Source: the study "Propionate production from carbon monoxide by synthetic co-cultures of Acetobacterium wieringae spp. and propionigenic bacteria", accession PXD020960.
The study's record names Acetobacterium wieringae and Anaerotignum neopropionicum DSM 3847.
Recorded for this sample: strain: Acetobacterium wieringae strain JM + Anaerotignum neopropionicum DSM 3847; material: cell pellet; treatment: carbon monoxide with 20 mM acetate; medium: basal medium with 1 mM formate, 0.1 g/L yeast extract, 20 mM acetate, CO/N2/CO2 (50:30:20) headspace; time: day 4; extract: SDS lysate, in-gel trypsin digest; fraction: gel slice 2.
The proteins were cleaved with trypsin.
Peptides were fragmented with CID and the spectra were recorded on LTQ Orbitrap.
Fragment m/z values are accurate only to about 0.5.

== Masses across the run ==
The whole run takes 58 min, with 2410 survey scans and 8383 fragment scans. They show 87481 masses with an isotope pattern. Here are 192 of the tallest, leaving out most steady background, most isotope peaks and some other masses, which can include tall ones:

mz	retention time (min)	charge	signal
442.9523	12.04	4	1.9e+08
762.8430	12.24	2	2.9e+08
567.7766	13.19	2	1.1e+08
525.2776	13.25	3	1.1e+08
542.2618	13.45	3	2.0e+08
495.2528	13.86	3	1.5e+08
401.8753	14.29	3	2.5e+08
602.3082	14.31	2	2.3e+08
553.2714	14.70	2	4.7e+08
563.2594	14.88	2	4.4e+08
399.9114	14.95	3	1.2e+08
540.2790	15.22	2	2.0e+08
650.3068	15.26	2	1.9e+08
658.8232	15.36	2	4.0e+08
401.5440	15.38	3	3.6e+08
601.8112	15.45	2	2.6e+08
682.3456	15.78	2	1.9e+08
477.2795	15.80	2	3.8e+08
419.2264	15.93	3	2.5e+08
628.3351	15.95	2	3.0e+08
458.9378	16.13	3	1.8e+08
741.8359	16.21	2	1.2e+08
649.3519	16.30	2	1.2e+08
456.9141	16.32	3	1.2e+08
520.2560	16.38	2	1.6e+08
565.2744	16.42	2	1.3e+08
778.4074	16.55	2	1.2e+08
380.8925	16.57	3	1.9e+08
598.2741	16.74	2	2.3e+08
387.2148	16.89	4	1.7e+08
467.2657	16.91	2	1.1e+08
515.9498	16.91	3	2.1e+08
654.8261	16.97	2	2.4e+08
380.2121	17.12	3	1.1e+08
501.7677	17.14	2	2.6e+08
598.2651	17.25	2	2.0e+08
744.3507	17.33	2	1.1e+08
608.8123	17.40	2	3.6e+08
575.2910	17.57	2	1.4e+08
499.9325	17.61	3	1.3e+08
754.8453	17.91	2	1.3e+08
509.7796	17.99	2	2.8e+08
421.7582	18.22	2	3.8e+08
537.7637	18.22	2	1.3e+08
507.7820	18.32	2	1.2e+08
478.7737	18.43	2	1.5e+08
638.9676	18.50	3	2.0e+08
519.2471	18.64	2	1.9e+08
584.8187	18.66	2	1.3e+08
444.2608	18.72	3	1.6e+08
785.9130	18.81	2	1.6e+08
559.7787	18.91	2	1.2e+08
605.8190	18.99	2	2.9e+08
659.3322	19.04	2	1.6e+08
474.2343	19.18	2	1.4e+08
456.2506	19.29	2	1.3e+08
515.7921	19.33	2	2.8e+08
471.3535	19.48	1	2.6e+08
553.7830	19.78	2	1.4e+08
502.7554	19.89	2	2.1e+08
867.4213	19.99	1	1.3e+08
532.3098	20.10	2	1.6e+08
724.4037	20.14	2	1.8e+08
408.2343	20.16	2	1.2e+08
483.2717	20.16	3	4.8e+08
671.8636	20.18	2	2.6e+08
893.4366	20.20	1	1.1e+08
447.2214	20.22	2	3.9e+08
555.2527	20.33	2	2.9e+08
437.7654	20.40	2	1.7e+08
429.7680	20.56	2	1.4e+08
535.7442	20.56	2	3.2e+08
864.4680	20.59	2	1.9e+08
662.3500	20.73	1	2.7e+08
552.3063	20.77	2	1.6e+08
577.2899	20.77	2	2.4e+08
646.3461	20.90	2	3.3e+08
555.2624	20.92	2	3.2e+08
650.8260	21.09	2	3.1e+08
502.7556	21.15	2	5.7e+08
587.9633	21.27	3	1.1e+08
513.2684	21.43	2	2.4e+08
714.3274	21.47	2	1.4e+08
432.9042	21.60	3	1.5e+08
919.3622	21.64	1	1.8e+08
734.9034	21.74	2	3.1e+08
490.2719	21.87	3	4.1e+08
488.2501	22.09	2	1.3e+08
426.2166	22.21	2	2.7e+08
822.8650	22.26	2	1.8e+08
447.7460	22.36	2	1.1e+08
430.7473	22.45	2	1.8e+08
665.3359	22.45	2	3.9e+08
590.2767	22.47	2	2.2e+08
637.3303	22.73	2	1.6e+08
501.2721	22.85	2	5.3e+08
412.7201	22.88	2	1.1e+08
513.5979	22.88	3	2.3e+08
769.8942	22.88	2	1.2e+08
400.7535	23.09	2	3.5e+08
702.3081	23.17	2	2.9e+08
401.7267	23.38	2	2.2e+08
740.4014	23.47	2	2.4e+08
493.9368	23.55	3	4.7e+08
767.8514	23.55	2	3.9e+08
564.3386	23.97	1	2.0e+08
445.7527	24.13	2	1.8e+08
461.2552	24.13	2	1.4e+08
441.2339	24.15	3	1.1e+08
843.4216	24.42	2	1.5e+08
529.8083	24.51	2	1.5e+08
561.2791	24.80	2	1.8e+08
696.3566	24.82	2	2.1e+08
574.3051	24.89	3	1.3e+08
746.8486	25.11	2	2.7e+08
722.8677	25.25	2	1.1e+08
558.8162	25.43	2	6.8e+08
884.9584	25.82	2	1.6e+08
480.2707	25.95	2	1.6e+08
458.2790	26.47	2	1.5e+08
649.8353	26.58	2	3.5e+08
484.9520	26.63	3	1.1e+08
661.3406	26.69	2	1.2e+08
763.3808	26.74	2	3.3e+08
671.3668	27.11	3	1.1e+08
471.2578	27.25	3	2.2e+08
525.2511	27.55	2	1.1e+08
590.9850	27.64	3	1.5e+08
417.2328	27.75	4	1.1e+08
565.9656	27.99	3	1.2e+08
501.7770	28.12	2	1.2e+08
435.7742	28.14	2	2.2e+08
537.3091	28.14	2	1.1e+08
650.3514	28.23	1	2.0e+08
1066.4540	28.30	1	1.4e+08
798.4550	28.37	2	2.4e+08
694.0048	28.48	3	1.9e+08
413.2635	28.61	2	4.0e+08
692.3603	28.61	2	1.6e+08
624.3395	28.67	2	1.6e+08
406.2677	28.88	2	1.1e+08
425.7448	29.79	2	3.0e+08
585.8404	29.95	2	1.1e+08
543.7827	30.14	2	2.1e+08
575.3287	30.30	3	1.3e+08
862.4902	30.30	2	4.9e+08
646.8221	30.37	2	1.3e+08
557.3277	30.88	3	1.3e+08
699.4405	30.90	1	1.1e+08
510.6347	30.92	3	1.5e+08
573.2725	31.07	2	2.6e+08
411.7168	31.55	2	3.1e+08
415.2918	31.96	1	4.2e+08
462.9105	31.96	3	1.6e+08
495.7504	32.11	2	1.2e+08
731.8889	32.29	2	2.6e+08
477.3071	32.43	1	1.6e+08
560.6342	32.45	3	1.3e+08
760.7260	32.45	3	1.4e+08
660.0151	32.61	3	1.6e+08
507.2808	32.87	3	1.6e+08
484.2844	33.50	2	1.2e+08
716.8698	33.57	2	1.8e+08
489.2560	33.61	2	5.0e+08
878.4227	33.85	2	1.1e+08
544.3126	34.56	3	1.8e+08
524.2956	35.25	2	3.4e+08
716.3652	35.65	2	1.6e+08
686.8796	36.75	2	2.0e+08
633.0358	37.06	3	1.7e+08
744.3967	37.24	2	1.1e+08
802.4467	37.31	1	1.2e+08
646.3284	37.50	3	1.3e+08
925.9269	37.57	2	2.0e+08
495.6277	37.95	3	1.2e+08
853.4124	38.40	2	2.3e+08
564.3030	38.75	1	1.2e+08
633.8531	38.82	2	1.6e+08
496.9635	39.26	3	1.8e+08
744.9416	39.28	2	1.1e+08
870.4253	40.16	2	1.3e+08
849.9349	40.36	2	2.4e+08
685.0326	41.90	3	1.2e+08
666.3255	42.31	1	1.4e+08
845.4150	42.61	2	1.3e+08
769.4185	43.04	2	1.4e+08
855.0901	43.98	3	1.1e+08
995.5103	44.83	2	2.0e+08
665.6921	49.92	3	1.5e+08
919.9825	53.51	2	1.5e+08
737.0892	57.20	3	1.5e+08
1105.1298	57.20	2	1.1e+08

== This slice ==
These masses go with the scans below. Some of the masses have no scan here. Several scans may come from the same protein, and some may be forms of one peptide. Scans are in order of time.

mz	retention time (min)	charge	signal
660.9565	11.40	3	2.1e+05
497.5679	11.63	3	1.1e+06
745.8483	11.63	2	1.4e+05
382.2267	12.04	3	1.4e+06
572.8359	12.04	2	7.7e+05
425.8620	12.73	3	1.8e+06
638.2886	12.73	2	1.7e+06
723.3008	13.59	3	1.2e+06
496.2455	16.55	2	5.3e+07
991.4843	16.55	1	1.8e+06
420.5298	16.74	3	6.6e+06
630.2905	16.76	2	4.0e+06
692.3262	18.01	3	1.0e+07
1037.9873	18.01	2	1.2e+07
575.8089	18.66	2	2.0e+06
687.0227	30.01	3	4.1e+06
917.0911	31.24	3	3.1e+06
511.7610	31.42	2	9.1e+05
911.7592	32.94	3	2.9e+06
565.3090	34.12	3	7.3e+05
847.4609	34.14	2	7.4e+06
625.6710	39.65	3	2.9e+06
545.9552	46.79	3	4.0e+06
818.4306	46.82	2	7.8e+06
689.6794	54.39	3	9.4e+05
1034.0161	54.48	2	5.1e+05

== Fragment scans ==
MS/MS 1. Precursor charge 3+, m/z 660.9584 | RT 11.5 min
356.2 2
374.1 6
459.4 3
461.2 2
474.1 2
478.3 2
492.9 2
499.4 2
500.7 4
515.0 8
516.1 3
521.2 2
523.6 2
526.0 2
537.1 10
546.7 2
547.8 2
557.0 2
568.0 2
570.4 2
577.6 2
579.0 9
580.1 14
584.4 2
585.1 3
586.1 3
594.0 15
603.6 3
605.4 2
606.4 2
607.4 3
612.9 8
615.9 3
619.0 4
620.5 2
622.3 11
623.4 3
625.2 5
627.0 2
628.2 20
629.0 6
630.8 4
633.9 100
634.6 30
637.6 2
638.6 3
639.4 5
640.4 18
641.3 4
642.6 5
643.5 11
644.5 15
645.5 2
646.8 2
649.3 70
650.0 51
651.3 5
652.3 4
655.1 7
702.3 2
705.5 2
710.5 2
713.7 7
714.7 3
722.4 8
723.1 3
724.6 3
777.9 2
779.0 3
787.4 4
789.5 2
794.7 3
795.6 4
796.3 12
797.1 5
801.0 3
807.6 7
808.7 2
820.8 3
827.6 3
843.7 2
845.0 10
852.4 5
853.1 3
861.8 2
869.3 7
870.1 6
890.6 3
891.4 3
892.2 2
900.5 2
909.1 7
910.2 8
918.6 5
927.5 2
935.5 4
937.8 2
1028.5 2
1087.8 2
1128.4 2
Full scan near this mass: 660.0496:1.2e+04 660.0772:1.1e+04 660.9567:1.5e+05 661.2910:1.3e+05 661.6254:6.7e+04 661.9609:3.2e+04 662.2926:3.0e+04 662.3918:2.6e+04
Ion assignments: 644.5 [y5+], 807.6 [y6+ +Y], 537.1 [y8++ +HQ], 594.0 [y9++ +N], 796.3 [y12++ +M(+15.99)EQ], 580.1 [y13+++ +M(+15.99)], 649.3 [b5-H2O+], 579.0 [b9-H2O++], 645.5 [y5+ iso1], 808.7 [y6+ iso1]
Candidate peptides:
1. QDM(+15.99)M(+15.99)EQNHQYQQQLK, high, 99%

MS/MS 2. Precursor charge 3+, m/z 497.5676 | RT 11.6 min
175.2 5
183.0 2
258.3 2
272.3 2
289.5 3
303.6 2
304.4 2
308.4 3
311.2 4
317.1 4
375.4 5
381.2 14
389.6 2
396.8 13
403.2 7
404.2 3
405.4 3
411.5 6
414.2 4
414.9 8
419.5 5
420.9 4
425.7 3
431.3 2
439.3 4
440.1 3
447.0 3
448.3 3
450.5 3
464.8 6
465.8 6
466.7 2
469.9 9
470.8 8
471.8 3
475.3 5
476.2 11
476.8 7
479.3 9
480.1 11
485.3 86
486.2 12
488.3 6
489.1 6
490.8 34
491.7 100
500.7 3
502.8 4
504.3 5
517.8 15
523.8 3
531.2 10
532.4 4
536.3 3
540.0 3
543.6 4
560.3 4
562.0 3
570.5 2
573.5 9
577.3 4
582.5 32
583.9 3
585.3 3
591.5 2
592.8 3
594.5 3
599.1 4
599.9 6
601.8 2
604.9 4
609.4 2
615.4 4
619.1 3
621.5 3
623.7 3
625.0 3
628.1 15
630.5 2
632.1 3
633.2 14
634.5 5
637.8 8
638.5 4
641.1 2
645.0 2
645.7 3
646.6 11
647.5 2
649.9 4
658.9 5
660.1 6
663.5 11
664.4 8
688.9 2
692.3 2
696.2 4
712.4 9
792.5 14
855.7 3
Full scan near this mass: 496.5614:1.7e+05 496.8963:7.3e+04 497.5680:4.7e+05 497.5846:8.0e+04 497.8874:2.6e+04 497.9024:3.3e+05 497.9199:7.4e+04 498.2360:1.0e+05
Ion assignments: 175.2 [y1+ +R], 504.3 [y4+ +EAE], 633.2 [y5+ +E], 381.2 [y6++ +K], 517.8 [y8++ +C(+57.02)L], 582.5 [y9++ +E], 646.6 [y10++ +Q], 573.5 [y9-H2O++], 712.4 [b6-H2O+], 485.3 [b8-H2O++], 491.7 [parent-H2O+++]
Candidate peptides:
1. QAQEC(+57.02)LKEEAER, high, 99%

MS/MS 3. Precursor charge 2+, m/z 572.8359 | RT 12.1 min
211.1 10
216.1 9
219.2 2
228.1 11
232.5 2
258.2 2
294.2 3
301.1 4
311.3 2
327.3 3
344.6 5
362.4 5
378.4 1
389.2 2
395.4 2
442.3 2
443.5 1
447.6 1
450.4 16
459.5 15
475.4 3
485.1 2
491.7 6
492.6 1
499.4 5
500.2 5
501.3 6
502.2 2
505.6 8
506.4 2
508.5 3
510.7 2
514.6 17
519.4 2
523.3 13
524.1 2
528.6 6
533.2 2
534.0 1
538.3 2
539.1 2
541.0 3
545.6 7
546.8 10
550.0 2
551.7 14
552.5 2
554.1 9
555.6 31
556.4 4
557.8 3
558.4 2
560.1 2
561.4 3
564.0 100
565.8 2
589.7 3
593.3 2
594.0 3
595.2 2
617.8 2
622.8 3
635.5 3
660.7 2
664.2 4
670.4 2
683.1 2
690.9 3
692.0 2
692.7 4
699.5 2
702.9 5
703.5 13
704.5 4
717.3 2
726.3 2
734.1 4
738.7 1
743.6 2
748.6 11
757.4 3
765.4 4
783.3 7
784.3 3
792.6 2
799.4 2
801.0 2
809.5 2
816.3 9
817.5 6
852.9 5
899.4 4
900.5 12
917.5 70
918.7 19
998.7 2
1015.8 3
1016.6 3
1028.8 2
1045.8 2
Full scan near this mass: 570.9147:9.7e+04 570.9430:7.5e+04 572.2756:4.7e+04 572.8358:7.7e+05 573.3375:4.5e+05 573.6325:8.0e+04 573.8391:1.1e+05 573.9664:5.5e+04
Ion assignments: 475.4 [y4+], 703.5 [y6+ +NN], 816.3 [y7+ +L], 917.5 [y8+ +T], 459.5 [y8++], 523.3 [y9++ +Q], 228.1 [b2+ +VQ], 670.4 [b6+], 783.3 [b7+ +I], 998.7 [b9+ +SK], 899.4 [y8-H2O+], 900.5 [y8-NH3+], 450.4 [y8-H2O++], 211.1 [b2-NH3+], 538.3 [b5-H2O+], 765.4 [b7-H2O+], 301.1 [a3+], 564.0 [parent-H2O++], 704.5 [y6+ iso1], 784.3 [b7+ iso1]
Candidate peptides:
1. VQTLNNISKK, fairly high, 95%

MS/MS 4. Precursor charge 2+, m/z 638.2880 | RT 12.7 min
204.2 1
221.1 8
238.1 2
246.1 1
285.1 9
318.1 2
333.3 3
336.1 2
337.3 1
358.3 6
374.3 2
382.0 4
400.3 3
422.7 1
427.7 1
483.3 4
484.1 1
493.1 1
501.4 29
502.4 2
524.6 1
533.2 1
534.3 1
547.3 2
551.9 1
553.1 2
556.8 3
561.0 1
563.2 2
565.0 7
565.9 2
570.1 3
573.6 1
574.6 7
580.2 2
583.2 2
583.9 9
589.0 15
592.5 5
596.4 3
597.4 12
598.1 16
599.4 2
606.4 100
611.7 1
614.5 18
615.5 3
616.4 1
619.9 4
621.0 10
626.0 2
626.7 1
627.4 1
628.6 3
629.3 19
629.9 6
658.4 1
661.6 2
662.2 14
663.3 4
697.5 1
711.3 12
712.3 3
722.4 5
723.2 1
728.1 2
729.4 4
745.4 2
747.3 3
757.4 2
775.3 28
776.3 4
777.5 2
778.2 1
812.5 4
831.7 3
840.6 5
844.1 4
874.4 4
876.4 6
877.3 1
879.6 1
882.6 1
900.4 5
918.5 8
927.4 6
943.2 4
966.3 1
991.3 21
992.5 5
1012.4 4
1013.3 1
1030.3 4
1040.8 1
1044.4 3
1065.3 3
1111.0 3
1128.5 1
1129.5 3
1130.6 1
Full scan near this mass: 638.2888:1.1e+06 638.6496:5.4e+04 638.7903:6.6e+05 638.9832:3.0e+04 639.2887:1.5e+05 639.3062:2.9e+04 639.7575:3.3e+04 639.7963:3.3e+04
Ion assignments: 333.3 [y3+ +SVK], 501.4 [y5+ +PA], 614.5 [y6+ +I], 729.4 [y7+ +D], 876.4 [y8+ +M(+15.99)], 991.3 [y9+ +D], 285.1 [b2+ +M(+15.99)H], 400.3 [b3+ +D], 662.2 [b5+ +M(+15.99)D], 775.3 [b6+ +I], 1030.3 [b9+ +PAS], 1129.5 [b10+ +V], 483.3 [y5-H2O+], 596.4 [y6-H2O+], 597.4 [y6-NH3+], 711.3 [y7-H2O+], 1012.4 [b9-H2O+], 747.3 [a6+], 629.3 [parent-H2O++], 484.1 [y5-H2O+ iso1], 502.4 [y5+ iso1], 615.5 [y6+ iso1], 663.3 [b5+ iso1], 712.3 [y7-H2O+ iso1], 776.3 [b6+ iso1], 877.3 [y8+ iso1], 992.5 [y9+ iso1], 1013.3 [b9-H2O+ iso1], 1130.6 [b10+ iso1]
Candidate peptides:
1. M(+15.99)HDM(+15.99)DIPASVK, high, 99%

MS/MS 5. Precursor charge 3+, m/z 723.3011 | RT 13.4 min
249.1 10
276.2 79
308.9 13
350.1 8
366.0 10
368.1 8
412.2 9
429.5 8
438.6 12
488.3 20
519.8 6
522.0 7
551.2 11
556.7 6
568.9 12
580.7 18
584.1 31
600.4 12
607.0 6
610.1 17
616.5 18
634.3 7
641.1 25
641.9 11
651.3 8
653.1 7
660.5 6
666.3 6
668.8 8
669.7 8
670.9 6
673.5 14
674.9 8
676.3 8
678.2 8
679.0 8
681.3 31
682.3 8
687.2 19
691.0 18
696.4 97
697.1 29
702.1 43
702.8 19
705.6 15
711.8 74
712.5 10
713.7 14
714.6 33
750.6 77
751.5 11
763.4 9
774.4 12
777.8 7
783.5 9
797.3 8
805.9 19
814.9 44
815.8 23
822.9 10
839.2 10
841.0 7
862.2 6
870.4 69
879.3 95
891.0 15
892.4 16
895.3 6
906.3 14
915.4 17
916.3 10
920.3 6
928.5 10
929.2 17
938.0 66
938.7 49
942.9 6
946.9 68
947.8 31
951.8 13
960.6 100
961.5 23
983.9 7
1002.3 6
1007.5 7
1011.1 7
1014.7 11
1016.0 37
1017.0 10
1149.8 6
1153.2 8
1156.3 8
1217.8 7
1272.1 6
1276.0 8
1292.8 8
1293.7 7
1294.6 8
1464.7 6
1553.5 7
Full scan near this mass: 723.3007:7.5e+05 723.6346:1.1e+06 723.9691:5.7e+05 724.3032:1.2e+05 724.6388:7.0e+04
Ion assignments: 276.2 [y2+ +TR], 488.3 [y4+ +PD], 616.5 [y5+ +K], 308.9 [y5++], 519.8 [y9++], 584.1 [y10++ +Q], 714.6 [y12++ +M(+15.99)D], 750.6 [y13++ +A], 814.9 [y14++ +E], 879.3 [y15++ +Q], 960.6 [y16++ +Y], 1011.1 [y17++ +T], 249.1 [b2+ +M(+15.99)T], 412.2 [b3+ +Y], 1002.3 [b8+], 841.0 [b14++], 946.9 [b16++ +PD], 805.9 [y14-H2O++], 651.3 [b5-H2O+], 556.7 [b9-H2O++], 938.0 [b16-H2O++]
Candidate peptides:
1. M(+15.99)TYQEAM(+15.99)DQYGSDKPDTR, high, 99%

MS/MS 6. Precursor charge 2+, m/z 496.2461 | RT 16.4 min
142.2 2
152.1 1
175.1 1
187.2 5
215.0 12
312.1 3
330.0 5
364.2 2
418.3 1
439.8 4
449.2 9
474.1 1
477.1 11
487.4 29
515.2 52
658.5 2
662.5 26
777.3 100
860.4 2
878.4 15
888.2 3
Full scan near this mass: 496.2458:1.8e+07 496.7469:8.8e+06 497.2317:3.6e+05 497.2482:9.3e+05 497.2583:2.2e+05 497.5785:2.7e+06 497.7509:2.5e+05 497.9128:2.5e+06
Ion assignments: 175.1 [y1+ +R], 418.3 [y3+ +NE], 515.2 [y4+ +P], 662.5 [y5+ +F], 777.3 [y6+ +D], 878.4 [y7+ +T], 439.8 [y7++], 215.0 [b2+ +IT], 330.0 [b3+ +D], 477.1 [b4+ +F], 860.4 [y7-H2O+], 312.1 [b3-H2O+], 187.2 [a2+], 449.2 [a4+], 487.4 [parent-H2O++]
Candidate peptides:
1. ITDFPNER, high, 99%

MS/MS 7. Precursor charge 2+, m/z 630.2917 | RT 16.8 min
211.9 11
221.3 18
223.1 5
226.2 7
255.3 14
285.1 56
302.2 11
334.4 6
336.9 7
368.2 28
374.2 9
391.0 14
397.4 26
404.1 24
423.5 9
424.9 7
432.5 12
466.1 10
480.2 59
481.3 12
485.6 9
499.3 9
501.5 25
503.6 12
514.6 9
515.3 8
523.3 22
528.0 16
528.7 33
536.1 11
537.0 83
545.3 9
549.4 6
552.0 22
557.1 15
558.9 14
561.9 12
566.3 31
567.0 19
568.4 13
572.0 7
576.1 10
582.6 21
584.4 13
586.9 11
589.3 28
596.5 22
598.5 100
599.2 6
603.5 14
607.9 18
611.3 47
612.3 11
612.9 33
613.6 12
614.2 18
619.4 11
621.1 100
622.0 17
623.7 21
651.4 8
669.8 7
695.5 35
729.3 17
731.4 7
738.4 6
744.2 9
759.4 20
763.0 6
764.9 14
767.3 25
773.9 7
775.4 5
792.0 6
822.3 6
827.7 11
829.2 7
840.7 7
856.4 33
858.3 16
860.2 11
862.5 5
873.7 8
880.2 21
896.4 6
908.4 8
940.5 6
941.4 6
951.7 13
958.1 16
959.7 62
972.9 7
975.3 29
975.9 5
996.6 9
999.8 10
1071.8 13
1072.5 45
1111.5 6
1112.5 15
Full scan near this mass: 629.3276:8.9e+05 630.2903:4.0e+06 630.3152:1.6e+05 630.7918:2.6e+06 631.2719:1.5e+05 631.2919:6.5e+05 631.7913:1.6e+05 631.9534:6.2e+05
Against scan 4, the neutral mass is about 15.99 Da lighter. The peaks in common include scan 4's b2+, y6+ and y7+. Moved by the same mass: that scan's b6+ to 759.4.
Ion assignments: 404.1 [y4+], 614.2 [y6+ +IP], 729.3 [y7+ +D], 1112.5 [y10+ +HDM], 285.1 [b2+ +M(+15.99)H], 759.4 [b6+], 856.4 [b7+ +P], 621.1 [parent-H2O++]
Candidate peptides:
1. M(+15.99)HDMDIPASVK, high, 99%

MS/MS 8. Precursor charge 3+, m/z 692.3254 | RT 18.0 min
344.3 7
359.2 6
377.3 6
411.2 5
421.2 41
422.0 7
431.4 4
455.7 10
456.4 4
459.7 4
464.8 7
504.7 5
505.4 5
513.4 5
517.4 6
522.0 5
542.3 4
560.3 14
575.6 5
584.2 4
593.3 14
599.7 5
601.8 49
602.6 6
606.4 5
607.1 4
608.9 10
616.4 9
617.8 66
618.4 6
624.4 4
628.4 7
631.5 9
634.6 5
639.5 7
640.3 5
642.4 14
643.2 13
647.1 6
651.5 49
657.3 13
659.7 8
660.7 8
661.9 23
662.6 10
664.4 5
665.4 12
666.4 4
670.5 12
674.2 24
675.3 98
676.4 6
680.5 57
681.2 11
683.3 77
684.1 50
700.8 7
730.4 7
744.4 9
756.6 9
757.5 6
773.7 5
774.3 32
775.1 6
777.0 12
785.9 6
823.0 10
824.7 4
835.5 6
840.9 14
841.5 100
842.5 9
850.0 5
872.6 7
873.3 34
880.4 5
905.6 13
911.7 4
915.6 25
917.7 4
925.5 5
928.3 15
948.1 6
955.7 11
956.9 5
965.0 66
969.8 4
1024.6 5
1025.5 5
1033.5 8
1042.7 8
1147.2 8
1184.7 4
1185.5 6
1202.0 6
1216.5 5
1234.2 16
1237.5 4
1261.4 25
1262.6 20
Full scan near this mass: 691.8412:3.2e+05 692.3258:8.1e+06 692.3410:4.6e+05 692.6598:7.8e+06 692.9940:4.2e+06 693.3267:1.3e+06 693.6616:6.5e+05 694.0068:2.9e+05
Ion assignments: 616.4 [y6+], 744.4 [y8+ +GA], 841.5 [y9+ +P], 421.2 [y9++], 928.3 [y10+ +S], 464.8 [y10++], 1042.7 [y11+ +N], 601.8 [y12++ +C(+57.02)], 651.5 [y13++ +V], 700.8 [y14++ +V], 785.9 [y16++ +GI], 850.0 [y17++ +Q], 675.3 [b6+], 774.3 [b7+ +V], 873.3 [b8+ +V], 1033.5 [b9+ +C(+57.02)], 617.8 [b11++ +NS], 823.0 [b16++], 915.6 [b18++ +NA], 965.0 [b19++ +V], 455.7 [y10-H2O++], 642.4 [y13-H2O++], 777.0 [y16-H2O++], 840.9 [y17-H2O++], 905.6 [y18-H2O++], 608.9 [b11-H2O++], 657.3 [b6-H2O+ or b12-H2O++], 676.4 [b6+ iso1], 775.1 [b7+ iso1], 842.5 [y9+ iso1]
Candidate peptides:
1. C(+57.02)SEQGIVVC(+57.02)NSPGANANAVK, high, 99%

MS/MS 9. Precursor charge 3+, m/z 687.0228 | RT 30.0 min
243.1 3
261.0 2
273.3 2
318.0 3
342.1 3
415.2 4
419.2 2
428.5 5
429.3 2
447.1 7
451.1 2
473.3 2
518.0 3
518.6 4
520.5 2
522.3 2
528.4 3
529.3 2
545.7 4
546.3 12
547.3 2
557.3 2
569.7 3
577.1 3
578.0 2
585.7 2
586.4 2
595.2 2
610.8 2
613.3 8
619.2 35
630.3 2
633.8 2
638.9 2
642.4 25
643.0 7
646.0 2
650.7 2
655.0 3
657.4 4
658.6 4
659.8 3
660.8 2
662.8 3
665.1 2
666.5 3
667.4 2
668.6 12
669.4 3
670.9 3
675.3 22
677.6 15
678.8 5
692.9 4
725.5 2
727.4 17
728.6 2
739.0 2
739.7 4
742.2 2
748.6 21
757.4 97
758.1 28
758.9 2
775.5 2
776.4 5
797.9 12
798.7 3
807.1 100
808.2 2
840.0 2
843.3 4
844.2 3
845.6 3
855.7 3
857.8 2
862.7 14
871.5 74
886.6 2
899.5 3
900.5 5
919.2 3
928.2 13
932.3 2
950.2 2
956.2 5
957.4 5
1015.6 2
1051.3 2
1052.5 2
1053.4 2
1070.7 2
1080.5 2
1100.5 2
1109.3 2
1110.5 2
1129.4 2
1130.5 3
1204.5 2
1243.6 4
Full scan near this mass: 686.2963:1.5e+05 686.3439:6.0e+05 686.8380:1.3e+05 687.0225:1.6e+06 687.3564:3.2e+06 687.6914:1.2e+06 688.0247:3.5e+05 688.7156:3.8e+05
Ion assignments: 727.4 [y7+], 642.4 [y12++], 692.9 [y13++ +T], 757.4 [y14++ +E], 807.1 [y15++ +V], 871.5 [y16++ +E], 928.2 [y17++ +L], 619.2 [y17+++], 546.3 [b5+], 675.3 [b6+ +E], 776.4 [b7+ +T], 1204.5 [b11+], 415.2 [y4-NH3+], 748.6 [y14-H2O++], 797.9 [y15-H2O++], 862.7 [y16-H2O++], 547.3 [b5+ iso1], 728.6 [y7+ iso1]
Candidate peptides:
1. GFLEVETPM(+15.99)LAKPTPEGAR, high, 99%

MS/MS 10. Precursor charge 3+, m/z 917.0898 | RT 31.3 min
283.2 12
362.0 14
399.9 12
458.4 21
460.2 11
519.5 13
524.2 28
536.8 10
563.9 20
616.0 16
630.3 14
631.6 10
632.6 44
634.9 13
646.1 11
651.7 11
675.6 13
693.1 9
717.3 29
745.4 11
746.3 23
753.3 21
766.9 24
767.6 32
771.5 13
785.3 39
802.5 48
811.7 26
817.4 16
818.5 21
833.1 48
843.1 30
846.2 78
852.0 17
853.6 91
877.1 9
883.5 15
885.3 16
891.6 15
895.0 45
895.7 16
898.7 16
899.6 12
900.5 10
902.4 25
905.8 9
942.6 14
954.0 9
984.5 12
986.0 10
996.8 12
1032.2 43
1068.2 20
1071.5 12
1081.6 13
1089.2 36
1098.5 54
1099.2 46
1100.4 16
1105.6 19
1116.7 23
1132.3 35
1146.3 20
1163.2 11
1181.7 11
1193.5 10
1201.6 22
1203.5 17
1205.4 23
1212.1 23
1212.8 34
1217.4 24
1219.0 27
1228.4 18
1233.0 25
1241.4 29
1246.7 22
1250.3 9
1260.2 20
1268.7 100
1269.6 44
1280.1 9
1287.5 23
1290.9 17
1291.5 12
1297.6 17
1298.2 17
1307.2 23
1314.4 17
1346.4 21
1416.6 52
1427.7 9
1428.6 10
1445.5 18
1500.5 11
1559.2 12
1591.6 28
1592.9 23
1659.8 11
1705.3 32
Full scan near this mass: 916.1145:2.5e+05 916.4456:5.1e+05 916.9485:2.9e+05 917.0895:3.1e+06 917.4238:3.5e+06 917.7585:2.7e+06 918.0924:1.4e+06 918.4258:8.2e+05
Ion assignments: 766.9 [y13++], 817.4 [y14++ +T], 1098.5 [y20++], 1212.1 [y22++ +NI], 1268.7 [y23++ +I], 846.2 [y23+++], 1116.7 [b11+], 1659.8 [b16+], 895.0 [b17++ +E], 1032.2 [b19++ +NC(+57.02)], 1132.3 [b21++ +AE], 1205.4 [b22++ +M(+15.99)], 1241.4 [b23++ +A], 1297.6 [b24++ +I], 1201.6 [y10-H2O+], 771.5 [b7-NH3+], 883.5 [b8-H2O+]
Candidate peptides:
1. NVINIPHLGASTPESEENC(+57.02)AEM(+15.99)AIH, high, 99%

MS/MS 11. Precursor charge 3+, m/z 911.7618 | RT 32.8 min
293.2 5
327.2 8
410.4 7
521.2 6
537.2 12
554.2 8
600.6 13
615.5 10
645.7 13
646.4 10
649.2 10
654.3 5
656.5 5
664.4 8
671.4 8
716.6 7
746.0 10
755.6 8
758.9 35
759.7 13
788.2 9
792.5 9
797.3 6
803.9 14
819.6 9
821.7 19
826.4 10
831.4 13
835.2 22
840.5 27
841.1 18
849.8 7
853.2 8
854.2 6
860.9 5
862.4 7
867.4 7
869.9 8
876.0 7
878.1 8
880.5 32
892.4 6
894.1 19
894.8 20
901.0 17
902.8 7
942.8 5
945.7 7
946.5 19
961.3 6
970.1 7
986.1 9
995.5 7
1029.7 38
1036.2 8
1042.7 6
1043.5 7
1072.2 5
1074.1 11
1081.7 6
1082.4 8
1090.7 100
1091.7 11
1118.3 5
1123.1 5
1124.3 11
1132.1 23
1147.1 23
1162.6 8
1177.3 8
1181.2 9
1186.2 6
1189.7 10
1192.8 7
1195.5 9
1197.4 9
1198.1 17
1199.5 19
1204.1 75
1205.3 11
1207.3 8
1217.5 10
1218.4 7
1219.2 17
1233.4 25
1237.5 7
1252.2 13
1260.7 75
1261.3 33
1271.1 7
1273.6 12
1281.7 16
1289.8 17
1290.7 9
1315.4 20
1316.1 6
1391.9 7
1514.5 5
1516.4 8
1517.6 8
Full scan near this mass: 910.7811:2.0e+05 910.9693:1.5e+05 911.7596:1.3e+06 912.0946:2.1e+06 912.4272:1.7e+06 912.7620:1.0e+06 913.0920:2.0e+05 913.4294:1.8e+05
Against scan 10, this peptide measures about 15.98 Da lighter. Recurring here: scan 10's b17++ and b21++. Moved by the same mass, divided by the ion's charge: scan 10's b22++ to 1197.4, b23++ to 1233.4, b24++ to 1289.8, y13++ to 758.9, y20++ to 1090.7.
Ion assignments: 671.4 [y6+], 831.4 [y7+ +C(+57.02)], 758.9 [y13++], 1090.7 [y20++], 1147.1 [y21++ +I], 1204.1 [y22++ +N], 1260.7 [y23++ +I], 327.2 [b3+ +NVI], 554.2 [b5+ +NI], 1029.7 [b10+], 1217.5 [b12+ +ST], 894.8 [b17++], 1132.1 [b21++], 1197.4 [b22++ +M], 1233.4 [b23++ +A], 1289.8 [b24++ +I], 1273.6 [y11-NH3+], 537.2 [b5-NH3+], 1123.1 [b21-H2O++], 600.6 [b12-H2O++ or y5+], 1218.4 [b12+ iso1]
Candidate peptides:
1. NVINIPHLGASTPESEENC(+57.02)AEMAIH, high, 99%

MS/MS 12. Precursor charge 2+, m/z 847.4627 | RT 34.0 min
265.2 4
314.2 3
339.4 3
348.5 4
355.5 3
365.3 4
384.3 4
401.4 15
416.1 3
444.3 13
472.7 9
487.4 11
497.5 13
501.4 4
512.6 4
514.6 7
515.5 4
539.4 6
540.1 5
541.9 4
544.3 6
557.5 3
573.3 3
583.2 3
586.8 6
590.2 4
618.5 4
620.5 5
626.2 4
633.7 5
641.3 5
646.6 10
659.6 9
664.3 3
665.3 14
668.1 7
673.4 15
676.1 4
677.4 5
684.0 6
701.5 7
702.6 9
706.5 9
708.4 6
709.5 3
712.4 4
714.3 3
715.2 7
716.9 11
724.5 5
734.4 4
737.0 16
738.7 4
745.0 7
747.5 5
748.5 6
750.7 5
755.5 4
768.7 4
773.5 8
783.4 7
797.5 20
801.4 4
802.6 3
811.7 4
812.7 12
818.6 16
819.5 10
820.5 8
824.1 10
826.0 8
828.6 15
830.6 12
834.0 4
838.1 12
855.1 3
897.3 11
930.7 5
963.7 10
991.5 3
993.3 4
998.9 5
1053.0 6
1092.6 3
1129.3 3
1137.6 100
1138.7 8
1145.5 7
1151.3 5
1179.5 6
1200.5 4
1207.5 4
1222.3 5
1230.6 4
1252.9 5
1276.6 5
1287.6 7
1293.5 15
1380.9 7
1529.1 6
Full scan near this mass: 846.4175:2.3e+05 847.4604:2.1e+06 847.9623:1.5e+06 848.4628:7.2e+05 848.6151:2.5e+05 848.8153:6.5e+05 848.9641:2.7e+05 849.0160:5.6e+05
Ion assignments: 401.4 [y3+ +LLR], 797.5 [y7+], 1137.6 [y10+ +PEN], 314.2 [b3+ +TVL], 557.5 [b5+ +DQ], 783.4 [b7+ +PE], 897.3 [b8+ +N], 1293.5 [b12+], 384.3 [y3-NH3+], 539.4 [b5-H2O+], 540.1 [b5-NH3+], 1092.6 [b10-NH3+], 1276.6 [b12-NH3+], 1138.7 [y10+ iso1]
Candidate peptides:
1. TVLDQPENPDAILLR, high, 99%

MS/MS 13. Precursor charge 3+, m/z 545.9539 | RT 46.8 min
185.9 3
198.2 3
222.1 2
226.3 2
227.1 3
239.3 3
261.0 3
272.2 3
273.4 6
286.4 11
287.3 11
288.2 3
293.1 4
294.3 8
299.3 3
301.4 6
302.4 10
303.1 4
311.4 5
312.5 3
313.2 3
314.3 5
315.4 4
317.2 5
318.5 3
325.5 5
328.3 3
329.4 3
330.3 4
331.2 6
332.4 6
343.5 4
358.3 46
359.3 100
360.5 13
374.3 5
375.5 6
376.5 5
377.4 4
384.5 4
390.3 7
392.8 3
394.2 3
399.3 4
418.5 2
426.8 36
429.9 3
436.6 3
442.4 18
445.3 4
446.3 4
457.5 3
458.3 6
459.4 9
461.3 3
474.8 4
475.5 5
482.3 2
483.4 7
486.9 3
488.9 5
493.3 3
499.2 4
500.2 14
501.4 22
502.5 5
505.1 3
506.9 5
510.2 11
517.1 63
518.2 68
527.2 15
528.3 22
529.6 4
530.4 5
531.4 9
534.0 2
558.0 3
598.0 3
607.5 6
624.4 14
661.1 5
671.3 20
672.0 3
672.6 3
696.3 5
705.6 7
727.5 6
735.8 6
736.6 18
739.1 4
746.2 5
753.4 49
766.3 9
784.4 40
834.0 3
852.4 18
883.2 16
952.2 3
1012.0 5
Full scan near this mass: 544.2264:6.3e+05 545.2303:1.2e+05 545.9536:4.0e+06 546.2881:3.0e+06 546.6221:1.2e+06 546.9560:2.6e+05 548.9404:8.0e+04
Ion assignments: 294.3 [y2+ +FK], 510.2 [y4+ +SE], 624.4 [y5+ +N], 753.4 [y6+ +E], 852.4 [y7+ +V], 426.8 [y7++], 227.1 [b2+ +LI], 671.3 [b6+], 784.4 [b7+ +I], 442.4 [b8++ +V], 736.6 [b13-H2O++]
Candidate peptides:
1. LIDLSEIVENSEFK, high, 99%

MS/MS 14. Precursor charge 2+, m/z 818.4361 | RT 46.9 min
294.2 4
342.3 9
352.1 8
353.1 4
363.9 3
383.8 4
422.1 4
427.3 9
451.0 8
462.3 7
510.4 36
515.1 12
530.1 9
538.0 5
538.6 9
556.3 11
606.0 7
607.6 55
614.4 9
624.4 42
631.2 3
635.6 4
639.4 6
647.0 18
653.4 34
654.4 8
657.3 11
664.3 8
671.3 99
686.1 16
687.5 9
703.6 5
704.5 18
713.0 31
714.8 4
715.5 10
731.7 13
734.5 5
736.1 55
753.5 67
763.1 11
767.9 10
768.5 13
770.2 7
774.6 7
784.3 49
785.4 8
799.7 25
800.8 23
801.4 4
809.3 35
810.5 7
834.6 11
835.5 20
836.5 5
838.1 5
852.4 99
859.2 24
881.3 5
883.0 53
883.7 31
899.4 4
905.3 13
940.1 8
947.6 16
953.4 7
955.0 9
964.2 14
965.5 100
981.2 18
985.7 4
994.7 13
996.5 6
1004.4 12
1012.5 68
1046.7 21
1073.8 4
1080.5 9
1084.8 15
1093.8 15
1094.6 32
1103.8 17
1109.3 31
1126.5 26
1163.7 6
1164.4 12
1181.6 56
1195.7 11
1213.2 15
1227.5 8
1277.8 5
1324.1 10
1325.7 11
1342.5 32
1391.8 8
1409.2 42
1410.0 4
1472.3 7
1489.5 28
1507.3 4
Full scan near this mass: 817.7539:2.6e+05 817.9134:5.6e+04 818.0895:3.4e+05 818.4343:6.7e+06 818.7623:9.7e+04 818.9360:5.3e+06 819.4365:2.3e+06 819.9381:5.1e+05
Same neutral mass as scan 13, at another charge and at about the same time. The peaks in common include scan 13's b6+, b7+, y2+, y4+, y5+, y6+ and y7+.
Ion assignments: 294.2 [y2+ +FK], 510.4 [y4+ +SE], 624.4 [y5+ +N], 753.5 [y6+ +E], 852.4 [y7+ +V], 965.5 [y8+ +I], 1094.6 [y9+ +E], 1181.6 [y10+ +S], 342.3 [b3+ +LID], 671.3 [b6+ +LSE], 784.3 [b7+ +I], 883.7 [b8+ +V], 1012.5 [b9+ +E], 1126.5 [b10+ +N], 1342.5 [b12+ +SE], 1163.7 [y10-H2O+], 1391.8 [y12-H2O+], 653.4 [b6-H2O+], 994.7 [b9-H2O+], 1195.7 [b11-H2O+], 1325.7 [b12-NH3+], 427.3 [a4+], 809.3 [parent-H2O++], 654.4 [b6-H2O+ iso1], 785.4 [b7+ iso1]
Candidate peptides:
1. LIDLSEIVENSEFK, fairly high, 90%

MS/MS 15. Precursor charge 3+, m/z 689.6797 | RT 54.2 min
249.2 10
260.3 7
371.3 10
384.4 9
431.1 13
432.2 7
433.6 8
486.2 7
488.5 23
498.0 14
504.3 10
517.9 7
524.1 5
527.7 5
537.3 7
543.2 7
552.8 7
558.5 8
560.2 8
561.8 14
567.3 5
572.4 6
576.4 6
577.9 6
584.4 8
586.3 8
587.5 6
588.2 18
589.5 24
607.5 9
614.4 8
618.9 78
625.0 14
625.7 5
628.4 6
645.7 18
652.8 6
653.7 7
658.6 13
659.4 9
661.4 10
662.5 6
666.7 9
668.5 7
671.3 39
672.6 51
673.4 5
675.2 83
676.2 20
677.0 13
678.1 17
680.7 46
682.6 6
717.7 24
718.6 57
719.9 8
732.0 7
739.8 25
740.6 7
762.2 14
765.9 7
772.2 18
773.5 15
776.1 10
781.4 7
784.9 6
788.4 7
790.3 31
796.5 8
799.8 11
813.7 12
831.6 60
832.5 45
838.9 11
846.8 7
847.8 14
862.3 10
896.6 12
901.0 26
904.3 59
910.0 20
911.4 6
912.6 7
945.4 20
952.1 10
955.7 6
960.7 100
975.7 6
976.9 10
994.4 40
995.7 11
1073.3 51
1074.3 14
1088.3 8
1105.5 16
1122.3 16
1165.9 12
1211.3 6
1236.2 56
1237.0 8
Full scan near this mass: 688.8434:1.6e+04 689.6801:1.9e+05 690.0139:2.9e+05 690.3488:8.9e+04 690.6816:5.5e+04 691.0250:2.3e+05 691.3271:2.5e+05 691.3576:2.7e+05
Ion assignments: 260.3 [y2+ +LK], 488.5 [y4+ +DL], 589.5 [y5+ +T], 718.6 [y6+ +E], 831.6 [y7+ +L], 994.4 [y8+ +Y], 498.0 [y8++], 561.8 [y9++ +Q], 910.0 [y15++], 249.2 [b2+ +TM(+15.99)], 588.2 [b5+ +PLE], 945.4 [b8+ +EDL], 537.3 [b9++ +Q], 675.2 [b11++ +YL], 790.3 [b13++ +ET], 904.3 [b15++ +DL], 572.4 [y5-NH3+], 838.9 [b14-H2O++], 952.1 [b16-H2O++]
Candidate peptides:
1. TM(+15.99)PLEEDLQYLETDLLK, high, 99%

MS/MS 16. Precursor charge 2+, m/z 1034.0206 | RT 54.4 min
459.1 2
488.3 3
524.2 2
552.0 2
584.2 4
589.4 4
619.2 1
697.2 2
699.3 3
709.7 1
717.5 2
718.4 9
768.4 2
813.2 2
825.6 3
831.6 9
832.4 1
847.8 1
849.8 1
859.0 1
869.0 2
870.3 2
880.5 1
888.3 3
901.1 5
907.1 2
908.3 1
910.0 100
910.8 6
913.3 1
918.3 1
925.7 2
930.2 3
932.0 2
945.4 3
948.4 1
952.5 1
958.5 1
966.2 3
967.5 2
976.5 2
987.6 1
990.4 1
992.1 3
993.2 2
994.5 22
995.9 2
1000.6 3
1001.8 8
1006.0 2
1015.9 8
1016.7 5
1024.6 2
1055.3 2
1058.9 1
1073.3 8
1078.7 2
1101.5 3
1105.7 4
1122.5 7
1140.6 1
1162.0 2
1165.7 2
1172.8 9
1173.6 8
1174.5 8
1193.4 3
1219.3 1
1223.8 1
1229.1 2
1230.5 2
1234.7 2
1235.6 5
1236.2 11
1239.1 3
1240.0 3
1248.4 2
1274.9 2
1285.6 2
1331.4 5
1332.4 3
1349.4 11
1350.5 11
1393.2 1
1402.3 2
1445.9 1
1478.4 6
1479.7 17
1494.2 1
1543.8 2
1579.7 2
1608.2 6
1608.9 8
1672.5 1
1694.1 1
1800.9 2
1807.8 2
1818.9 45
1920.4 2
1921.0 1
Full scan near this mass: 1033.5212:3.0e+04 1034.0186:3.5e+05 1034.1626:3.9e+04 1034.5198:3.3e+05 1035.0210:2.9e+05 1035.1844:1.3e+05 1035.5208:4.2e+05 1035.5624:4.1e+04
Same neutral mass as scan 15, in a different charge state and at about the same time. The peaks in common include that scan's b8+, y4+, y5+, y6+, y7+, y8+ and y15++.
Ion assignments: 488.3 [y4+], 589.4 [y5+ +T], 718.4 [y6+ +E], 831.6 [y7+ +L], 994.5 [y8+ +Y], 1122.5 [y9+ +Q], 1235.6 [y10+ +L], 1350.5 [y11+ +D], 1479.7 [y12+ +E], 1608.9 [y13+ +E], 1818.9 [y15+ +PL], 910.0 [y15++], 945.4 [b8+], 1073.3 [b9+ +Q], 1349.4 [b11+ +YL], 1478.4 [b12+ +E], 1579.7 [b13+ +T], 699.3 [b6-H2O+], 1331.4 [b11-H2O+], 1332.4 [b11-H2O+ iso1]
Candidate peptides:
1. TM(+15.99)PLEEDLQYLETDLLK, high, 99%

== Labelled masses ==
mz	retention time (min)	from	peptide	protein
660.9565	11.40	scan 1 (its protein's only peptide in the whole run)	QDM(+15.99)M(+15.99)EQNHQYQQQLK	ABC-F family ATP-binding cassette domain-containing protein (A0A5D0WJA6) (rests on one peptide)
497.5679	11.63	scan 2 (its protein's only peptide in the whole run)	QAQEC(+57.02)LKEEAER	rpsB (rests on one peptide)
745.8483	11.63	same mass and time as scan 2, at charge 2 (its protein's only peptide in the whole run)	QAQEC(+57.02)LKEEAER	rpsB (rests on one peptide)
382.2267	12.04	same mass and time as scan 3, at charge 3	VQTLNNISKK	D-3-phosphoglycerate dehydrogenase (A0ABY6HJ54)
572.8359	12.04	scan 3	VQTLNNISKK	D-3-phosphoglycerate dehydrogenase (A0ABY6HJ54)
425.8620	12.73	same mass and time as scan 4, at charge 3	M(+15.99)HDM(+15.99)DIPASVK	D-3-phosphoglycerate dehydrogenase (A0ABY6HJ54)
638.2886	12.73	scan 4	M(+15.99)HDM(+15.99)DIPASVK	D-3-phosphoglycerate dehydrogenase (A0ABY6HJ54)
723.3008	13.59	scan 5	M(+15.99)TYQEAM(+15.99)DQYGSDKPDTR	aspS
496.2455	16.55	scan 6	ITDFPNER	D-3-phosphoglycerate dehydrogenase (A0ABY6HJ54)
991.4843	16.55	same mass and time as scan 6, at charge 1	ITDFPNER	D-3-phosphoglycerate dehydrogenase (A0ABY6HJ54)
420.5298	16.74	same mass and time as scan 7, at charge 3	M(+15.99)HDMDIPASVK	D-3-phosphoglycerate dehydrogenase (A0ABY6HJ54)
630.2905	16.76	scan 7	M(+15.99)HDMDIPASVK	D-3-phosphoglycerate dehydrogenase (A0ABY6HJ54)
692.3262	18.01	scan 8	C(+57.02)SEQGIVVC(+57.02)NSPGANANAVK	D-3-phosphoglycerate dehydrogenase (A0ABY6HJ54)
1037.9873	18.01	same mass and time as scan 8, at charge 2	C(+57.02)SEQGIVVC(+57.02)NSPGANANAVK	D-3-phosphoglycerate dehydrogenase (A0ABY6HJ54)
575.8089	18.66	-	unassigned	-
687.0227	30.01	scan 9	GFLEVETPM(+15.99)LAKPTPEGAR	aspS
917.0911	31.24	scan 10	NVINIPHLGASTPESEENC(+57.02)AEM(+15.99)AIH	D-3-phosphoglycerate dehydrogenase (A0ABY6HJ54)
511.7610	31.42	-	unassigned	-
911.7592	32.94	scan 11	NVINIPHLGASTPESEENC(+57.02)AEMAIH	D-3-phosphoglycerate dehydrogenase (A0ABY6HJ54)
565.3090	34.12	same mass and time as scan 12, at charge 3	TVLDQPENPDAILLR	D-3-phosphoglycerate dehydrogenase (A0ABY6HJ54)
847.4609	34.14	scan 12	TVLDQPENPDAILLR	D-3-phosphoglycerate dehydrogenase (A0ABY6HJ54)
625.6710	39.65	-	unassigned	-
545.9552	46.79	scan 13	LIDLSEIVENSEFK	aspS
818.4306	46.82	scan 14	LIDLSEIVENSEFK	aspS
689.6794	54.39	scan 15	TM(+15.99)PLEEDLQYLETDLLK	aspS
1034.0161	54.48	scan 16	TM(+15.99)PLEEDLQYLETDLLK	aspS

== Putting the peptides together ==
- Scans 3, 4, 6, 7, 8, 10, 11 and 12: 6 peptides of D-3-phosphoglycerate dehydrogenase (LNN31_03640, A0ABY6HJ54). These scans cover residues 5-14, 24-38, 42-52, 69-88, 253-260 and 266-290 of its 389 residues.
- Scans 5, 9, 13, 14, 15 and 16: 4 peptides of Aspartate--tRNA ligase (aspS, A0ABY6HAA5). These scans cover residues 162-180, 277-294, 299-312 and 455-471 of its 589 residues.